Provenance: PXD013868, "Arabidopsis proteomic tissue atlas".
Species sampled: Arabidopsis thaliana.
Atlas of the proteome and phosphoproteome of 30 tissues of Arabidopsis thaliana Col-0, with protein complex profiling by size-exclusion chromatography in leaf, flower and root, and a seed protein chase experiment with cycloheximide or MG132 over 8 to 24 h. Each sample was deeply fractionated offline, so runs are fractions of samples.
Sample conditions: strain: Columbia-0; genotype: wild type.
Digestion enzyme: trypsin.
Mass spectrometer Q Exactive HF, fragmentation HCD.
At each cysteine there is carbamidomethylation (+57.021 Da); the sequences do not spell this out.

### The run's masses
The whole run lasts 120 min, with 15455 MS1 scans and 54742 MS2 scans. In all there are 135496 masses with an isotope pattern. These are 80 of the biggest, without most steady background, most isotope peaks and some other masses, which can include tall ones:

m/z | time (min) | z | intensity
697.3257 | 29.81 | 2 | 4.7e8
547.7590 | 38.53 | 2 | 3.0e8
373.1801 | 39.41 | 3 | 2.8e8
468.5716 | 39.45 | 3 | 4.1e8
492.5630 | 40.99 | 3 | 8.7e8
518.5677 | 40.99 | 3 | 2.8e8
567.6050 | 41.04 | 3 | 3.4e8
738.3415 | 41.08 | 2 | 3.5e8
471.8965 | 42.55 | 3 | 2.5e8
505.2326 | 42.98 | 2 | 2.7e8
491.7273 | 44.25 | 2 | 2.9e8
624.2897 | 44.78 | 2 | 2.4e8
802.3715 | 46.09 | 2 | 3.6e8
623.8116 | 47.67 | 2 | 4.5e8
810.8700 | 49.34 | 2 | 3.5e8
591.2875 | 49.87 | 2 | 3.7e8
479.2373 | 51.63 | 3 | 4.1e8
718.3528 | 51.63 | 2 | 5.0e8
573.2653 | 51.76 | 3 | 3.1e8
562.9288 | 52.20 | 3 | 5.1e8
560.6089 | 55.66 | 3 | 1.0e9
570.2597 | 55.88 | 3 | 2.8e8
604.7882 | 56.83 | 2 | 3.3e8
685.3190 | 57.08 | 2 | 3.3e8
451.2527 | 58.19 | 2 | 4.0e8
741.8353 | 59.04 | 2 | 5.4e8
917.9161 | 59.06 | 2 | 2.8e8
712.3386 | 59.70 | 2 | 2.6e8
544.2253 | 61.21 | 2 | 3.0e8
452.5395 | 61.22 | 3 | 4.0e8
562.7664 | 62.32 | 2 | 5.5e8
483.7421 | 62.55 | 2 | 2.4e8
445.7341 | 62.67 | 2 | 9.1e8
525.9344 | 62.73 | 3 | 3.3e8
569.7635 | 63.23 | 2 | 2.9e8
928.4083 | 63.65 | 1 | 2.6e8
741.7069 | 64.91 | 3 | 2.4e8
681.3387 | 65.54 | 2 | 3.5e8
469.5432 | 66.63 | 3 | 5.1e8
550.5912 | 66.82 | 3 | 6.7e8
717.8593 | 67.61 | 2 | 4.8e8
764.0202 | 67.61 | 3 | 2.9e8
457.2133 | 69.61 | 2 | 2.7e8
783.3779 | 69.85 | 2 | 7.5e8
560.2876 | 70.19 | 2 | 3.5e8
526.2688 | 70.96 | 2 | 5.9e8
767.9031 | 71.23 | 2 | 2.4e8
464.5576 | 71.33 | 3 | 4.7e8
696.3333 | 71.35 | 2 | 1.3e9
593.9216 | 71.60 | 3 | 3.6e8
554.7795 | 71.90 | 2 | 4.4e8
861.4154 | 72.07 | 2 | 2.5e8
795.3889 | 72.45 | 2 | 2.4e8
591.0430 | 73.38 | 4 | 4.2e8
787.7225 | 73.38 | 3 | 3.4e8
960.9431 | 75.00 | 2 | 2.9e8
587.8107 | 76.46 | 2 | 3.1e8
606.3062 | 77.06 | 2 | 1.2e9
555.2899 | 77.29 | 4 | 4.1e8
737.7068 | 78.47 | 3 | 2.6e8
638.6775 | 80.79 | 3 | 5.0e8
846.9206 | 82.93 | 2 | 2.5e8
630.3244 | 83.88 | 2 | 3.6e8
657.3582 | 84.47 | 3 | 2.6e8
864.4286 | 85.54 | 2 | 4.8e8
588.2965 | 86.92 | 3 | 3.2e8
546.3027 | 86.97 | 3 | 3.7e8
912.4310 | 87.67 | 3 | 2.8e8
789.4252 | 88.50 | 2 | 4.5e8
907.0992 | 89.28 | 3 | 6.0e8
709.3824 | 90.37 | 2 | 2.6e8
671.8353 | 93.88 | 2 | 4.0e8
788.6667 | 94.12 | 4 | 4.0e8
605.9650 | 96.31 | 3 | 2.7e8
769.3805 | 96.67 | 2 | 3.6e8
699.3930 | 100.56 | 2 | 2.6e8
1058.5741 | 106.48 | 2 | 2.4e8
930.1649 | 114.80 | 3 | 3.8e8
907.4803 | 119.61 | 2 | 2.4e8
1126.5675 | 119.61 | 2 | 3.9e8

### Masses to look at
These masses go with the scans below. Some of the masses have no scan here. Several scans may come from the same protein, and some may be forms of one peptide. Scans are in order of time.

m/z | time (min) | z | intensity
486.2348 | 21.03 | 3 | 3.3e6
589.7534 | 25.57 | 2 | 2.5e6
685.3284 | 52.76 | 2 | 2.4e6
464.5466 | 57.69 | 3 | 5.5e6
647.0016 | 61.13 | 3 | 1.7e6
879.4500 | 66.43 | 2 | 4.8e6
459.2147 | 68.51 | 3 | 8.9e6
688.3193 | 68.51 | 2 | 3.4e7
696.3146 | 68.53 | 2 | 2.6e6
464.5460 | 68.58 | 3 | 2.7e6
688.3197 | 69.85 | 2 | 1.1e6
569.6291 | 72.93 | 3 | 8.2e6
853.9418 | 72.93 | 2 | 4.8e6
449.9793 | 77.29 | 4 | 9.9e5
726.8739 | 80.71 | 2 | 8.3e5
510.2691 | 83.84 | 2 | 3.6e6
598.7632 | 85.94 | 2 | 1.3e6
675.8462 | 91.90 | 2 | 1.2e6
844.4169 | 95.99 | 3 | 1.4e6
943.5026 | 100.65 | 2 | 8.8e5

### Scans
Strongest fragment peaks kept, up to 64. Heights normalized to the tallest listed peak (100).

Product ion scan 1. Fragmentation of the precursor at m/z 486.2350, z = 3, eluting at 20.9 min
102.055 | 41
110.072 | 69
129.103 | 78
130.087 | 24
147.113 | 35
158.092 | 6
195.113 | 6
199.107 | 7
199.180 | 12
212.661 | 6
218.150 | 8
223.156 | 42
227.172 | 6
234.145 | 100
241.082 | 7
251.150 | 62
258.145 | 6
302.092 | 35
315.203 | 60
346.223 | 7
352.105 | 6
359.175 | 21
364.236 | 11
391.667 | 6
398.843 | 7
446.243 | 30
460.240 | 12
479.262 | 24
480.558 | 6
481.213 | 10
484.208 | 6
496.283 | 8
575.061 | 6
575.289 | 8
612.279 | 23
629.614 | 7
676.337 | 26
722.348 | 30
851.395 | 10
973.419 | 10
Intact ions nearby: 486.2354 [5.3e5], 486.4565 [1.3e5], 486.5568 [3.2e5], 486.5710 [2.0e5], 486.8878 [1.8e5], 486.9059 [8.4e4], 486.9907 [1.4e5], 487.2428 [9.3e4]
Peaks accounted for:
y1 +K	147.113
y2 +S	234.145
b2 +HL	251.150
b3 +I	364.236
b4 +D	479.262
b6 +QD	722.348
b7 +E	851.395
b10++ +KED	612.279
y1-H2O	129.103
y1-NH3	130.087
y6-H2O++	359.175
y8-NH3++	481.213
b3-H2O	346.223
a2	223.156
precursor-NH3+++	480.558
int(EK)	258.145
imm(E)	102.055
imm(H)	110.072
Top candidate: HLIDQDEKEDSK - confident
Source protein: Protein SLOW WALKER 2 (SWA2, F4IDC2)
Probable co-eluting peptide: KHEEEETEMPAK, charge 3, m/z 486.56; its peaks: y2 218.150, y3 315.203, y4 446.243, y5 575.289, y6 676.337

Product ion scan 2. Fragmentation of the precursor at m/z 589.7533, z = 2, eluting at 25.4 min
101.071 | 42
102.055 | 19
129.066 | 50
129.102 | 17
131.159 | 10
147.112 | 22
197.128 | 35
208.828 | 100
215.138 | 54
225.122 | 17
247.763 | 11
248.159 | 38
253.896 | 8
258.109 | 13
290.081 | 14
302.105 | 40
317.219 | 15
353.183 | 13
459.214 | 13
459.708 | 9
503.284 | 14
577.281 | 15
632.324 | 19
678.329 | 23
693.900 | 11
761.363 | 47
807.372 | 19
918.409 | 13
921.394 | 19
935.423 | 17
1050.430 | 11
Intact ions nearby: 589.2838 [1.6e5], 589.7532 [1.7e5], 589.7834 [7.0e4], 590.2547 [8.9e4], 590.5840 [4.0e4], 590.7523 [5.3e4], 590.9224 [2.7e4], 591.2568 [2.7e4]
Peaks accounted for:
y1 +K	147.112
y3 +VA	317.219
y5 +AD	503.284
y6 +E	632.324
y7 +E	761.363
y8 +C	921.394
y9 +E	1050.430
b2 +GA	129.066
b3 +E	258.109
y1-H2O	129.102
a2	101.071
imm(E)	102.055
Top candidate: GAECEEADVAK - confident
Source protein: Uncharacterized protein (AXX17_At3g29100, A0A178VKX0)

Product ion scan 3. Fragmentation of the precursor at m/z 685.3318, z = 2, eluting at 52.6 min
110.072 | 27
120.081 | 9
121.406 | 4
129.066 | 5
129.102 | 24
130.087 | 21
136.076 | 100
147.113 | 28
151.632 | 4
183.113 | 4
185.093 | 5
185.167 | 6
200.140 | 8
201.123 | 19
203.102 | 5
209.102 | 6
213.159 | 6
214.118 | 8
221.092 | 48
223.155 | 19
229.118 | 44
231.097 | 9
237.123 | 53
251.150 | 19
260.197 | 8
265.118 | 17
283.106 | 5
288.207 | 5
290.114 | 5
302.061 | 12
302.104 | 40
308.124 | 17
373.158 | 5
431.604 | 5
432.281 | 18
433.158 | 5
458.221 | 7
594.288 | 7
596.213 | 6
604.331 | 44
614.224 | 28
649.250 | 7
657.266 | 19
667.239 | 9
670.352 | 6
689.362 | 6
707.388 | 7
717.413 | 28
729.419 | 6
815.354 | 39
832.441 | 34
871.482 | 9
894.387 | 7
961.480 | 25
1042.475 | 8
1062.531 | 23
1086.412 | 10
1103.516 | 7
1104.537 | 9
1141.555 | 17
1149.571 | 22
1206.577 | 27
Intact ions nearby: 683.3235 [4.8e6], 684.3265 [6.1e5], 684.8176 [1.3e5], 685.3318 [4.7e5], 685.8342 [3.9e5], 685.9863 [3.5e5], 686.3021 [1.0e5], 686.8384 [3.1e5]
Peaks accounted for:
y1 +K	147.113
y2 +L	260.197
y4 +TA	432.281
y6 +GD	604.331
y7 +I	717.413
y8 +D	832.441
y9 +E	961.480
y10 +T	1062.531
y11 +S	1149.571
y12 +G	1206.577
b2 +YG	221.092
b3 +S	308.124
y1-H2O	129.102
y1-NH3	130.087
b3-H2O	290.114
int(DI-CO)	201.123
int(TE-CO)	203.102
int(DI)	229.118
int(TE)	231.097
int(STED)	433.158
imm(Y)	136.076
Top candidate: YGSTEDIGDTALK - probable
Source protein: 2-hydroxyacyl-CoA lyase (AT9943_LOCUS19386, A0A7G2FD80)

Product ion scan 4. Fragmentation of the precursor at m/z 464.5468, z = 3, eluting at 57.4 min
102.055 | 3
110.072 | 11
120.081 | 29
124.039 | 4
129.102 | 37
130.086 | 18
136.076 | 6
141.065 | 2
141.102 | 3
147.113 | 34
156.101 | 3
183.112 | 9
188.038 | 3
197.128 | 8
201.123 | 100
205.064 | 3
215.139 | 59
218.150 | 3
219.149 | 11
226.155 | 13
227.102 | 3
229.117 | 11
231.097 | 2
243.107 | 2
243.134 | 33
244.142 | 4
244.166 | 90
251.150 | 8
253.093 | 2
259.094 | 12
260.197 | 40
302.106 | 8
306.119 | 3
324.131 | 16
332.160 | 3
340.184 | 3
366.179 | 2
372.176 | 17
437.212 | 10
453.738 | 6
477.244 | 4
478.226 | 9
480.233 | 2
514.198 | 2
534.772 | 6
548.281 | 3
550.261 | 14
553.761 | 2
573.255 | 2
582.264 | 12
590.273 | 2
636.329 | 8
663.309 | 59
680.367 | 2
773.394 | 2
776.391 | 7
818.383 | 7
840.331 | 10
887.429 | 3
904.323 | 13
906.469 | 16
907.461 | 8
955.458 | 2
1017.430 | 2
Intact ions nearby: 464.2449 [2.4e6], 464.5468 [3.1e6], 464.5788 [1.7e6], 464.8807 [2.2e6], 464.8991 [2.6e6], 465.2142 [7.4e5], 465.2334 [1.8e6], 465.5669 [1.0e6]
Peaks accounted for:
y1 +K	147.113
y2 +L	260.197
y6	636.329
y7 +H	773.394
y9++ +AD	480.233
y11++ +GM[+15.9949]	582.264
b2 +DL	229.117
y1-H2O	129.102
y1-NH3	130.086
y11-CH4SO++	550.261
y11-H2O++	573.255
a2	201.123
int(ADH)	324.131
imm(H)	110.072
imm(F)	120.081
Top candidate: DLGM[+15.9949]ADHGGFDLK - confident
Source protein: Riboflavin synthase (AT9943_LOCUS7240, A0A7G2E9R5)

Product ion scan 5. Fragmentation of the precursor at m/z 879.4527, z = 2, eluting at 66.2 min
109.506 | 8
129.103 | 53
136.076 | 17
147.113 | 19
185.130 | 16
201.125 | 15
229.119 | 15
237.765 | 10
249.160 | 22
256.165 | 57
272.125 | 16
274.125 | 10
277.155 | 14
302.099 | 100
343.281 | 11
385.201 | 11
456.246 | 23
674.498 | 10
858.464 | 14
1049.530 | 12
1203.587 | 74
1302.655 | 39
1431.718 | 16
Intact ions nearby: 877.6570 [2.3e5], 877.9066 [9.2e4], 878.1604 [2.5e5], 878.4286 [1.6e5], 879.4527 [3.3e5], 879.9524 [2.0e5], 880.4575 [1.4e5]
Peaks accounted for:
y1 +K	147.113
y7	858.464
y10 +SEE	1203.587
y11 +V	1302.655
y12 +E	1431.718
b2 +LA	185.130
b3 +A	256.165
b5 +AE	456.246
y1-H2O	129.103
int(EV-CO)	201.125
int(EV)	229.119
int(AAE)	272.125
Top candidate: LAAAEVSEEEQNNLLK - probable
Source protein: non-specific serine/threonine protein kinase (AXX17_At4g16530, A0A384L6K2)

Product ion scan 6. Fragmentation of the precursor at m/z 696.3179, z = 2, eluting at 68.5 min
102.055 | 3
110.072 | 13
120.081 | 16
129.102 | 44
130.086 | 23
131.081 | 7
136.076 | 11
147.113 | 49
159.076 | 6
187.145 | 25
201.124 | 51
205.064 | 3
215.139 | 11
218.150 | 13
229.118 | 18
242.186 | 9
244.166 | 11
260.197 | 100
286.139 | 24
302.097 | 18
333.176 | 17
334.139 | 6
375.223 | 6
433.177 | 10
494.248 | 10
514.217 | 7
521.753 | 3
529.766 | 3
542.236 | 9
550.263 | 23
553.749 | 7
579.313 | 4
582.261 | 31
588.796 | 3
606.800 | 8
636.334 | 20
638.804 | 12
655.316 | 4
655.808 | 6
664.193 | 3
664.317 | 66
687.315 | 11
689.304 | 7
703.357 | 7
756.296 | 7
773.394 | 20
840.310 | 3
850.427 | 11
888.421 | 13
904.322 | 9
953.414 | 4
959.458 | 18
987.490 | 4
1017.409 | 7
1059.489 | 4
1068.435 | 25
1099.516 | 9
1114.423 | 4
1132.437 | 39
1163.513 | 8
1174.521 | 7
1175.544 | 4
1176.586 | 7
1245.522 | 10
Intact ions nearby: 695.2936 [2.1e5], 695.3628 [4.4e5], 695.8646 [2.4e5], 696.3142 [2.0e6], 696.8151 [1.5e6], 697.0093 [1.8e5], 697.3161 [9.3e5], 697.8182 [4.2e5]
Same neutral mass as scan 4, in a different charge state, but 11 min later. Recurring here: scan 4's b2, y1, y2, y6, y7 and y11++.
Peaks accounted for:
y1 +K	147.113
y2 +L	260.197
y3 +D	375.223
y5 +GF	579.313
y6 +G	636.334
y7 +H	773.394
y8 +D	888.421
y9 +A	959.458
y10++ +M[+15.9949]	553.749
y11 +G	1163.513
y11++	582.261
y12++ +L	638.804
b2 +DL	229.118
b3 +G	286.139
b4 +M[+15.9949]	433.177
b7 +ADH	756.296
b10 +GGF	1017.409
b11 +D	1132.437
b12 +L	1245.522
y1-H2O	129.102
y1-NH3	130.086
y2-H2O	242.186
y10-CH4SO++	521.753
y11-CH4SO	1099.516
y11-CH4SO++	550.263
y12-CH4SO++	606.800
b10-CH4SO	953.414
b11-CH4SO	1068.435
b11-H2O	1114.423
a2	201.124
precursor-CH4SO++	664.317
precursor-H2O++	687.315
int(GM[+15.9949])	205.064
imm(H)	110.072
imm(F)	120.081
Top candidate: DLGM[+15.9949]ADHGGFDLK - confident
Source protein: Riboflavin synthase (AT9943_LOCUS7240, A0A7G2E9R5)

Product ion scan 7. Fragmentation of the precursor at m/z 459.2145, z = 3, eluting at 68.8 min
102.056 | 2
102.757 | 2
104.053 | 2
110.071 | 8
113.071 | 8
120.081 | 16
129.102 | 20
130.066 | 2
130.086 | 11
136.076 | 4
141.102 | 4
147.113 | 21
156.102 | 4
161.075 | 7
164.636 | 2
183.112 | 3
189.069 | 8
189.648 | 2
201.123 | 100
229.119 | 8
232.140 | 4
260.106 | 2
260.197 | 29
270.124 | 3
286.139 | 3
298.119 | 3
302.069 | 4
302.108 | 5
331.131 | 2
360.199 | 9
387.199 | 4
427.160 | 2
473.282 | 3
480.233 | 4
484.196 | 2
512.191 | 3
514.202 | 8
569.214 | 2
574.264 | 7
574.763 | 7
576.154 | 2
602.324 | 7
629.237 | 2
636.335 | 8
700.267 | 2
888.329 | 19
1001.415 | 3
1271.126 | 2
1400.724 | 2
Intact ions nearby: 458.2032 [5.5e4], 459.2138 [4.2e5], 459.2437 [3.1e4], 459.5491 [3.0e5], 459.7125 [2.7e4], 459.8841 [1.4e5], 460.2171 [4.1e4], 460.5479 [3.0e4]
Compared with scan 4, this peptide measures about 16.00 Da lighter. The peaks in common include that scan's b2, y1, y2, y6 and y9++. Shifted by that mass, divided by the ion's charge: that scan's y11++ to 574.264.
Peaks accounted for:
y1 +K	147.113
y2 +L	260.197
y6	636.335
y7++ +H	387.199
y9++ +AD	480.233
y11++ +GM	574.264
b2 +DL	229.119
b3 +G	286.139
b10	1001.415
y1-H2O	129.102
y1-NH3	130.086
a2	201.123
int(GM-CO)	161.075
int(GM)	189.069
int(GMA)	260.106
imm(M)	104.053
imm(H)	110.071
imm(F)	120.081
y11++ isotope	574.763
Top candidate: DLGMADHGGFDLK - confident
Source protein: Riboflavin synthase (AT9943_LOCUS7240, A0A7G2E9R5)

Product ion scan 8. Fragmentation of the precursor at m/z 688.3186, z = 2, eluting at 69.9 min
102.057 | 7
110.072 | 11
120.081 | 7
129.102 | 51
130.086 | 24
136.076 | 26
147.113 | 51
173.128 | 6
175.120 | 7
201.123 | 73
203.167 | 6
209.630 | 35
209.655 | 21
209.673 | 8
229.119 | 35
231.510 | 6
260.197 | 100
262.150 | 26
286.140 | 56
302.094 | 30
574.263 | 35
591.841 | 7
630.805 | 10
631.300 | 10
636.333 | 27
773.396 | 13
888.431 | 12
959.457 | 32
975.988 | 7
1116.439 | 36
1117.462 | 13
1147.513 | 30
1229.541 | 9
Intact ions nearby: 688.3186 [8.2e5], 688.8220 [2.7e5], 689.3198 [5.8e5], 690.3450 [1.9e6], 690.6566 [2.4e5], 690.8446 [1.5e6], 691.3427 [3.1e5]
The same neutral mass as scan 7, in a different charge state. Shared peaks include scan 7's b2, b3, y1, y2, y6 and y11++.
Peaks accounted for:
y1 +K	147.113
y2 +L	260.197
y6	636.333
y7 +H	773.396
y8 +D	888.431
y9 +A	959.457
y11 +GM	1147.513
y11++	574.263
y12++ +L	630.805
b2 +DL	229.119
b3 +G	286.140
b11	1116.439
y1-H2O	129.102
y1-NH3	130.086
a2	201.123
imm(H)	110.072
imm(F)	120.081
Top candidate: DLGMADHGGFDLK - confident
Source protein: Riboflavin synthase (AT9943_LOCUS7240, A0A7G2E9R5)

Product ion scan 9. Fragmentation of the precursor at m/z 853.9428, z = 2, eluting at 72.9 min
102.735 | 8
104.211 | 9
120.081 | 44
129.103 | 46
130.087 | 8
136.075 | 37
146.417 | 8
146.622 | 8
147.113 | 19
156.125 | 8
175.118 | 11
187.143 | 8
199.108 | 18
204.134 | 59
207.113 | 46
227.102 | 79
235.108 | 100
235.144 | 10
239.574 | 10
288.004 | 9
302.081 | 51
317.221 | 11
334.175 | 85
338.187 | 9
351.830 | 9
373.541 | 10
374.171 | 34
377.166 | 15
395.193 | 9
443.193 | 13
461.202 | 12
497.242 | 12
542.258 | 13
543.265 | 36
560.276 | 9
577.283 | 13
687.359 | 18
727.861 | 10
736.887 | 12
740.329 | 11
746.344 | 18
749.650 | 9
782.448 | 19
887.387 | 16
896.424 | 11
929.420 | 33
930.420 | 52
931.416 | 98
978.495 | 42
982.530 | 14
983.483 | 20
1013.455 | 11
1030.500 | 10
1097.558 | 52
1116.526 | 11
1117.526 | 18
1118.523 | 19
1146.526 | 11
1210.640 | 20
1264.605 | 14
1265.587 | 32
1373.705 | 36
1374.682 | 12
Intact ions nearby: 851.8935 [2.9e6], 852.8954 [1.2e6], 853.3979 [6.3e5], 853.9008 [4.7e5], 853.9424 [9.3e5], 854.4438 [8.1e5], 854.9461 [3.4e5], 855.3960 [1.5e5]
Peaks accounted for:
y1 +K	147.113
y2 +G	204.134
y3 +I	317.221
y8	782.448
y10 +EA	982.530
y11 +D	1097.558
y12 +L	1210.640
y13 +Y	1373.705
y13++	687.359
y14++ +V	736.887
b2 +AY	235.108
b3 +V	334.175
b4 +Y	497.242
y1-H2O	129.103
y1-NH3	130.087
a2	207.113
imm(Y)	136.075
Top candidate: AYVYLDEAHSIGAIGK - confident
Source protein: Long chain base biosynthesis protein 2b (LCB2b, Q9M304) (or a close relative)

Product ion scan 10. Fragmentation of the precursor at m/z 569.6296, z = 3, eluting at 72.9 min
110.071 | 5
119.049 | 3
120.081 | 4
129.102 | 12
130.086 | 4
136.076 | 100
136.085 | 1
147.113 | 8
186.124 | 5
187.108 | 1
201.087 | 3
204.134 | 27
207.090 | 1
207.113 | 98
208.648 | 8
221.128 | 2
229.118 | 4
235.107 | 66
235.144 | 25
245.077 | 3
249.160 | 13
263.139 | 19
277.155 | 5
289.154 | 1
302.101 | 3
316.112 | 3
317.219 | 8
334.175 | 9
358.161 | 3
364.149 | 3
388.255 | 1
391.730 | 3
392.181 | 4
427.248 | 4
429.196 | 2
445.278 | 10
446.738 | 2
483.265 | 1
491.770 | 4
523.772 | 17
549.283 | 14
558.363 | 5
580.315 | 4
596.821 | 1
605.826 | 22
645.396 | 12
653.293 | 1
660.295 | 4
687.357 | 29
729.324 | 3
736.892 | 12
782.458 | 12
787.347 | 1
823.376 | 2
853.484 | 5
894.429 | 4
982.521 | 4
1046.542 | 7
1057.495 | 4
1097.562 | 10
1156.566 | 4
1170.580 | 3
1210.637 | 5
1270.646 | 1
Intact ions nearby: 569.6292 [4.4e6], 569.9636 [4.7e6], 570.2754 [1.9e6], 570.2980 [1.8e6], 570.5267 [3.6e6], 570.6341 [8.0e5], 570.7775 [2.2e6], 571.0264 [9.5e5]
Same neutral mass as scan 9, in a different charge state and at about the same time. The peaks in common include scan 9's y2, y3, y8, y10, y11, y12, y13++ and y14++.
Peaks accounted for:
y1 +K	147.113
y2 +G	204.134
y3 +I	317.219
y4 +A	388.255
y5 +G	445.278
y6 +I	558.363
y7 +S	645.396
y8 +H	782.458
y8++	391.730
y9 +A	853.484
y9++	427.248
y10 +E	982.521
y10++	491.770
y11 +D	1097.562
y11++	549.283
y12 +L	1210.637
y12++	605.826
y13++ +Y	687.357
y14++ +V	736.892
b2 +AY	235.107
b3 +V	334.175
y1-H2O	129.102
y1-NH3	130.086
y2-H2O	186.124
y2-NH3	187.108
y12-H2O++	596.821
a2	207.113
int(EA)	201.087
int(LD)	229.118
int(YV-CO)	235.144
int(DE)	245.077
int(YL-CO)	249.160
int(YV)	263.139
int(YL)	277.155
int(DEA)	316.112
int(LDE)	358.161
int(YLD)	392.181
int(LDEA)	429.196
imm(H)	110.071
imm(Y)	136.076
Top candidate: AYVYLDEAHSIGAIGK - confident
Source protein: Long chain base biosynthesis protein 2b (LCB2b, Q9M304) (or a close relative)

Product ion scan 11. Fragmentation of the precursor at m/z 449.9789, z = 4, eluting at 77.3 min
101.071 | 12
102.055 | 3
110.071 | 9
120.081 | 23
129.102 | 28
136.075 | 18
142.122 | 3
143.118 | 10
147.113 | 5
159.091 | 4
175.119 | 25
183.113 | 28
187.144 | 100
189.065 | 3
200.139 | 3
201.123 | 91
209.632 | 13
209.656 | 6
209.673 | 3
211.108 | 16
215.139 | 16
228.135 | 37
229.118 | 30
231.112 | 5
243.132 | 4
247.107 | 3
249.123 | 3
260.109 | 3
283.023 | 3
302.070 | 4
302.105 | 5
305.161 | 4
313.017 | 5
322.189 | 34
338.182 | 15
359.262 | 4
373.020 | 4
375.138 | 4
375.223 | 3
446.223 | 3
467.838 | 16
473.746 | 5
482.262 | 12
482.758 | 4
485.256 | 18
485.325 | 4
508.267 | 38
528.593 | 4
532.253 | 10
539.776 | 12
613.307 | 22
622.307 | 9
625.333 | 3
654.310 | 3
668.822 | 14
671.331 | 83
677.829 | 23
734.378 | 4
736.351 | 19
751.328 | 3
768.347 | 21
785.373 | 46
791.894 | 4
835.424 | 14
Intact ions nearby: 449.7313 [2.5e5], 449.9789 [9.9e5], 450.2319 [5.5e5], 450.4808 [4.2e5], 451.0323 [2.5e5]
Peaks accounted for:
y1 +R	175.119
y2 +Y	338.182
y3 +F	485.256
y3++	243.132
y4 +H	622.307
y5 +N	736.351
y6 +V	835.424
y7++ +K	482.262
y8++ +D	539.776
y9++ +F	613.307
y10++ +E	677.829
y11++ +L	734.378
y12++ +D	791.894
b2 +TL	215.139
y7-NH3++	473.746
y10-H2O++	668.822
a2	187.144
imm(E)	102.055
imm(H)	110.071
imm(F)	120.081
imm(Y)	136.075
Top candidate: TLDLEFDKVNHFYR - confident
Source protein: Phosphate transporter PHO1 homolog 7 (PHO1-H7, Q6R8G3)

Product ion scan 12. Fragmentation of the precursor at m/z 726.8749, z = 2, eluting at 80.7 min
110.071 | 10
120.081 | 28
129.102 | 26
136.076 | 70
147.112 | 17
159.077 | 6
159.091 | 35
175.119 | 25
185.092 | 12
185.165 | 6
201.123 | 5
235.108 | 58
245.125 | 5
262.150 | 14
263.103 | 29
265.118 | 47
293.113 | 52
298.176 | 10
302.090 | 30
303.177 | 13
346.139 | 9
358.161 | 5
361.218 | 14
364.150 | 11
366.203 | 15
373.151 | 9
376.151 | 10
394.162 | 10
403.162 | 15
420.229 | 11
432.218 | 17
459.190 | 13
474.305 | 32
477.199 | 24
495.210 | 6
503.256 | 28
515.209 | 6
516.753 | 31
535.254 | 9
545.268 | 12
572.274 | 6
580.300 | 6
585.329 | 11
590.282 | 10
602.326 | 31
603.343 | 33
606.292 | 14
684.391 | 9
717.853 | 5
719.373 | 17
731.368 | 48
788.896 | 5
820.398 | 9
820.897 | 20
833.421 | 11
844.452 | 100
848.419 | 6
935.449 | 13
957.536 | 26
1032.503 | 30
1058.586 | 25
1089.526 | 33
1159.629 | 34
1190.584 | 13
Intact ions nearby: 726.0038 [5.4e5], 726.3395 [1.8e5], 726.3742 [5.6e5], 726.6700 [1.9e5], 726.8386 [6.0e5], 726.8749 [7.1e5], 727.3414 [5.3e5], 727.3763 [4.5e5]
Peaks accounted for:
y1 +R	175.119
y3 +AG	303.177
y4 +E	432.218
y5 +A	503.256
y6 +V	602.326
y7 +E	731.368
y8 +L	844.452
y9 +I	957.536
y10 +T	1058.586
y11 +T	1159.629
b2 +YE	293.113
b3 +T	394.162
b4 +T	495.210
b3-H2O	376.151
b4-H2O	477.199
b5-H2O	590.282
a2	265.118
precursor-NH3++	717.853
imm(Y)	136.076
Top candidate: YETTILEVAEAGR as its M+1 isotope - confident
Source protein: Phosphate transporter PHO1 homolog 7 (PHO1-H7, Q6R8G3)

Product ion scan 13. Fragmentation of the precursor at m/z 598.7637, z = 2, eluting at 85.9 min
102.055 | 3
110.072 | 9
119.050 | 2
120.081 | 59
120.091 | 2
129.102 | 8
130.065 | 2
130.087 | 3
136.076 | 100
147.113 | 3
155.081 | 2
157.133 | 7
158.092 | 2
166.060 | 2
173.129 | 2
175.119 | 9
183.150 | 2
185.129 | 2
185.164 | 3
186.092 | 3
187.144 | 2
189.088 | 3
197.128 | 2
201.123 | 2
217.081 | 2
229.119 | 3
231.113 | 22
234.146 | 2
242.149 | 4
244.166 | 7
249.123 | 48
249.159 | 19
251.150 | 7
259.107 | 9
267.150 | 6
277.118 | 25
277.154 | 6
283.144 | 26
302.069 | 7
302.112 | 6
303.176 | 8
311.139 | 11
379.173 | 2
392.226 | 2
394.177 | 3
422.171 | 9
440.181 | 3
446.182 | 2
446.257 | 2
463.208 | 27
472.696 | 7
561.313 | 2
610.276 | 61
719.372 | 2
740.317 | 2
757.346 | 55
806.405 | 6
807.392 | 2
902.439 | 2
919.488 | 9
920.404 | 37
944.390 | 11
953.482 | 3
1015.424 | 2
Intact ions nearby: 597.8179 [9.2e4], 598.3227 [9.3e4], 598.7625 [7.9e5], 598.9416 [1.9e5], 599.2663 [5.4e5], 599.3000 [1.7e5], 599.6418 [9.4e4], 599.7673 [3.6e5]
Peaks accounted for:
y1 +R	175.119
y2 +Q	303.176
y3 +C	463.208
y4 +F	610.276
y5 +F	757.346
y5++	379.173
y6 +Y	920.404
b2 +EF	277.118
b3 +Y	440.181
y1-NH3	158.092
y3-NH3	446.182
y5-NH3	740.317
b2-H2O	259.107
b3-H2O	422.171
a1	102.055
a2	249.123
int(FY-CO)	283.144
int(FY)	311.139
imm(F)	120.081
imm(Y)	136.076
Top candidate: EFYFFCQR - confident
Source protein: NAC domain-containing protein 87 (NAC087, Q9FK44) (or a close relative)

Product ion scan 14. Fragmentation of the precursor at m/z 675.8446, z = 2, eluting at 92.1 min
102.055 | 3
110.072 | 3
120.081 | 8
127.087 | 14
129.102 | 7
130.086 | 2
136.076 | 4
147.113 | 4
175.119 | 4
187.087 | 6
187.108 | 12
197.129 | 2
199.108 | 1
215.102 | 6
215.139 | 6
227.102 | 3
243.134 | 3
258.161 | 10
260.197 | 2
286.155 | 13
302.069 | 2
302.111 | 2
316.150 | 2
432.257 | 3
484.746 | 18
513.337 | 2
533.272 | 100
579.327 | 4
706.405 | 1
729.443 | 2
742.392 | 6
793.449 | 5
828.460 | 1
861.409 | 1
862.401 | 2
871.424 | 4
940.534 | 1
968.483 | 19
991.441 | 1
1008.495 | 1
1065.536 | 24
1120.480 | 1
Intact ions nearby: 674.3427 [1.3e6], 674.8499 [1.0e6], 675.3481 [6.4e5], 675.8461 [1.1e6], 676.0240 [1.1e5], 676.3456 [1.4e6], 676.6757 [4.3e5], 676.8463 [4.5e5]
Peaks accounted for:
y1 +R	175.119
y4 +GSL	432.257
y5 +F	579.327
y6 +Y	742.392
y7 +E	871.424
y8 +P	968.483
y8++	484.746
y9 +P	1065.536
y9++	533.272
b2 +VW	286.155
a2	258.161
int(PE-CO)	199.108
int(PE)	227.102
imm(E)	102.055
imm(F)	120.081
imm(Y)	136.076
Top candidate: VWPPEYFGSLR - confident
Source protein: Mitochondrial ATP-independent inner membrane protease subunit 1a (IMP1A, Q6NLT8)

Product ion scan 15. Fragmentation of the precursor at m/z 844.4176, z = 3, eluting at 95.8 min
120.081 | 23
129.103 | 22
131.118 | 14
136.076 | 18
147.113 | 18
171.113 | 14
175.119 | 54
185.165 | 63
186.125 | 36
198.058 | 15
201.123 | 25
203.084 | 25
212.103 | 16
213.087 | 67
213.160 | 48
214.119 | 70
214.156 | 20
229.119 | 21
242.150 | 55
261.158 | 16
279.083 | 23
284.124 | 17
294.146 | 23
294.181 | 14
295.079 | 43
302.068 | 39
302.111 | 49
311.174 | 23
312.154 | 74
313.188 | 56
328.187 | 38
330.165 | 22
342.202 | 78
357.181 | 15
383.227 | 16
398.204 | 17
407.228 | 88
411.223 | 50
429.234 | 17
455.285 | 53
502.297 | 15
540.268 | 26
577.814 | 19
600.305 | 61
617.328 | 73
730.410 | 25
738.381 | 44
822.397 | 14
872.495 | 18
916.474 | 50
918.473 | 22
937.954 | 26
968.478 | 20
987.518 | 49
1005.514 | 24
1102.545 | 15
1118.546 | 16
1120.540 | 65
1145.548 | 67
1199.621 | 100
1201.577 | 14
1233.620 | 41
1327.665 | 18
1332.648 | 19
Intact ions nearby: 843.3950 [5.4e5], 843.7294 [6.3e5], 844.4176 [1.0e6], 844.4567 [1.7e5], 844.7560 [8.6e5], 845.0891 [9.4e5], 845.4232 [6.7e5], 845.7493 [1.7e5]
Peaks accounted for:
y1 +R	175.119
y4 +VVE	502.297
y5 +D	617.328
y6 +I	730.410
y7 +W	916.474
y8 +A	987.518
y9 +D	1102.545
y10 +P	1199.621
y10++	600.305
y20++	1145.548
b2 +IQ	242.150
b3 +D	357.181
b12	1332.648
a2	214.156
int(APD)	284.124
int(IDV)	328.187
imm(F)	120.081
Top candidate: IQDCFGRPISSAPDAWIDVVER - probable
Source protein: Long chain base biosynthesis protein 2b (LCB2b, Q9M304)

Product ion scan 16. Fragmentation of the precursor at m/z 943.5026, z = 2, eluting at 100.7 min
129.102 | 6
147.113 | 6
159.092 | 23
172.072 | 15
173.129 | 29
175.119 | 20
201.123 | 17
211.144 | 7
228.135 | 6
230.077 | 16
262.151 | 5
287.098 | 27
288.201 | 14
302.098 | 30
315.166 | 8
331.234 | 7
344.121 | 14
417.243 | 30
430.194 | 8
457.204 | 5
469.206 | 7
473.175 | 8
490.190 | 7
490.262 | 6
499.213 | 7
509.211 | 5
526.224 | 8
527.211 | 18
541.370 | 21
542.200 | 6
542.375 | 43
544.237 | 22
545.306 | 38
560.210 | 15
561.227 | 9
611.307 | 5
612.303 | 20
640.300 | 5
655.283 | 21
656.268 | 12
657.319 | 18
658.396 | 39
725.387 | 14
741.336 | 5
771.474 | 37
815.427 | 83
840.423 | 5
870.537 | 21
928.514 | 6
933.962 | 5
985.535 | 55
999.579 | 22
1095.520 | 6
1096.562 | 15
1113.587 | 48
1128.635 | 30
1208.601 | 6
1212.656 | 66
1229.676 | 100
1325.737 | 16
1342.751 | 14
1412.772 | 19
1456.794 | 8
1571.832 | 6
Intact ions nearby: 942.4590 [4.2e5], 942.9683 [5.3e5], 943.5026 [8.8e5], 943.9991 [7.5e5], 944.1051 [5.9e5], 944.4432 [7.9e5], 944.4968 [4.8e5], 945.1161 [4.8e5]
Peaks accounted for:
y1 +R	175.119
y2 +I	288.201
y3 +E	417.243
y4 +Q	545.306
y5 +L	658.396
y6 +L	771.474
y7 +V	870.537
y8 +E	999.579
y9 +E	1128.635
y10 +T	1229.676
y11 +I	1342.751
y12 +N	1456.794
y13 +D	1571.832
b2 +SI	201.123
b3 +N	315.166
b4 +D	430.194
b5 +N	544.237
b6 +I	657.319
y10-NH3	1212.656
y11-NH3	1325.737
b5-H2O	526.224
b5-NH3	527.211
b6-NH3	640.300
b7-NH3	741.336
a2	173.129
int(IN)	228.135
int(ND)	230.077
int(NDN)	344.121
int(INDN)	457.204
Top candidate: SINDNITEEVLLQEIR - probable
Source protein: mRNA guanylyltransferase (At5g01290, Q8GSD7)
Probable co-eluting peptide: NGDWSIVQGLPIDEVSR, charge 2, m/z 942.98; its peaks: b2 172.072, y2 262.151, b3 287.098, b4 473.175, y4 490.262, b5 560.210, y7 815.427, y8 928.514, y9 985.535, y10 1113.587, y13 1412.772

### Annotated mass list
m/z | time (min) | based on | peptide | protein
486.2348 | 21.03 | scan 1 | HLIDQDEKEDSK | SWA2
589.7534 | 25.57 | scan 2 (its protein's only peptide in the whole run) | GAECEEADVAK | Uncharacterized protein (A0A178VKX0) (rests on one peptide)
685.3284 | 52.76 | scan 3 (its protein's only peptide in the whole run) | YGSTEDIGDTALK | 2-hydroxyacyl-CoA lyase (A0A7G2FD80) (rests on one peptide)
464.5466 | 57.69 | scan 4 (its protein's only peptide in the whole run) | DLGM[+15.9949]ADHGGFDLK | Riboflavin synthase (A0A7G2E9R5) (rests on one peptide)
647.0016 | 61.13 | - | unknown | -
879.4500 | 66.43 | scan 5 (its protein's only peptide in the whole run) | LAAAEVSEEEQNNLLK | non-specific serine/threonine protein kinase (A0A384L6K2) (rests on one peptide)
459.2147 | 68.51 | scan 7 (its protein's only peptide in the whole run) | DLGMADHGGFDLK | Riboflavin synthase (A0A7G2E9R5) (rests on one peptide)
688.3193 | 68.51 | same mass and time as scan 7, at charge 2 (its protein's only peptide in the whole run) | DLGMADHGGFDLK | Riboflavin synthase (A0A7G2E9R5) (rests on one peptide)
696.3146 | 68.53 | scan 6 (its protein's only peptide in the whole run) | DLGM[+15.9949]ADHGGFDLK | Riboflavin synthase (A0A7G2E9R5) (rests on one peptide)
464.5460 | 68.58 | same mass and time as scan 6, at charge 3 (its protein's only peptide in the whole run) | DLGM[+15.9949]ADHGGFDLK | Riboflavin synthase (A0A7G2E9R5) (rests on one peptide)
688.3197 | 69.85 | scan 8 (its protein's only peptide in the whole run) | DLGMADHGGFDLK | Riboflavin synthase (A0A7G2E9R5) (rests on one peptide)
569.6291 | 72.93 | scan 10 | AYVYLDEAHSIGAIGK | LCB2b (or a close relative)
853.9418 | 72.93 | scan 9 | AYVYLDEAHSIGAIGK | LCB2b (or a close relative)
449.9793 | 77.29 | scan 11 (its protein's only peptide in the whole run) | TLDLEFDKVNHFYR | PHO1-H7 (rests on one peptide)
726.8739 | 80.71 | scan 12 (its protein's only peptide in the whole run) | YETTILEVAEAGR as its M+1 isotope | PHO1-H7 (rests on one peptide)
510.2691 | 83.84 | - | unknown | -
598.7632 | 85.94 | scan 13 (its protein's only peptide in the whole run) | EFYFFCQR | NAC087 (or a close relative) (rests on one peptide)
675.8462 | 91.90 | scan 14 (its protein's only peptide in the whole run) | VWPPEYFGSLR | IMP1A (rests on one peptide)
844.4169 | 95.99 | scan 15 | IQDCFGRPISSAPDAWIDVVER | LCB2b
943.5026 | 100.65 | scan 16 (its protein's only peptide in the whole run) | SINDNITEEVLLQEIR | mRNA guanylyltransferase (Q8GSD7) (rests on one peptide)

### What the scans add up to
- Scans 9, 10 and 15: 2 peptides of Long chain base biosynthesis protein 2b (LCB2b, Q9M304). These scans cover residues 63-84 and 271-286 of its 489 residues. 1 of the peptides could also come from a close relative.
- Scans 11 and 12: 2 peptides of Phosphate transporter PHO1 homolog 7 (PHO1-H7, Q6R8G3). These scans cover residues 90-102 and 111-124 of its 750 residues.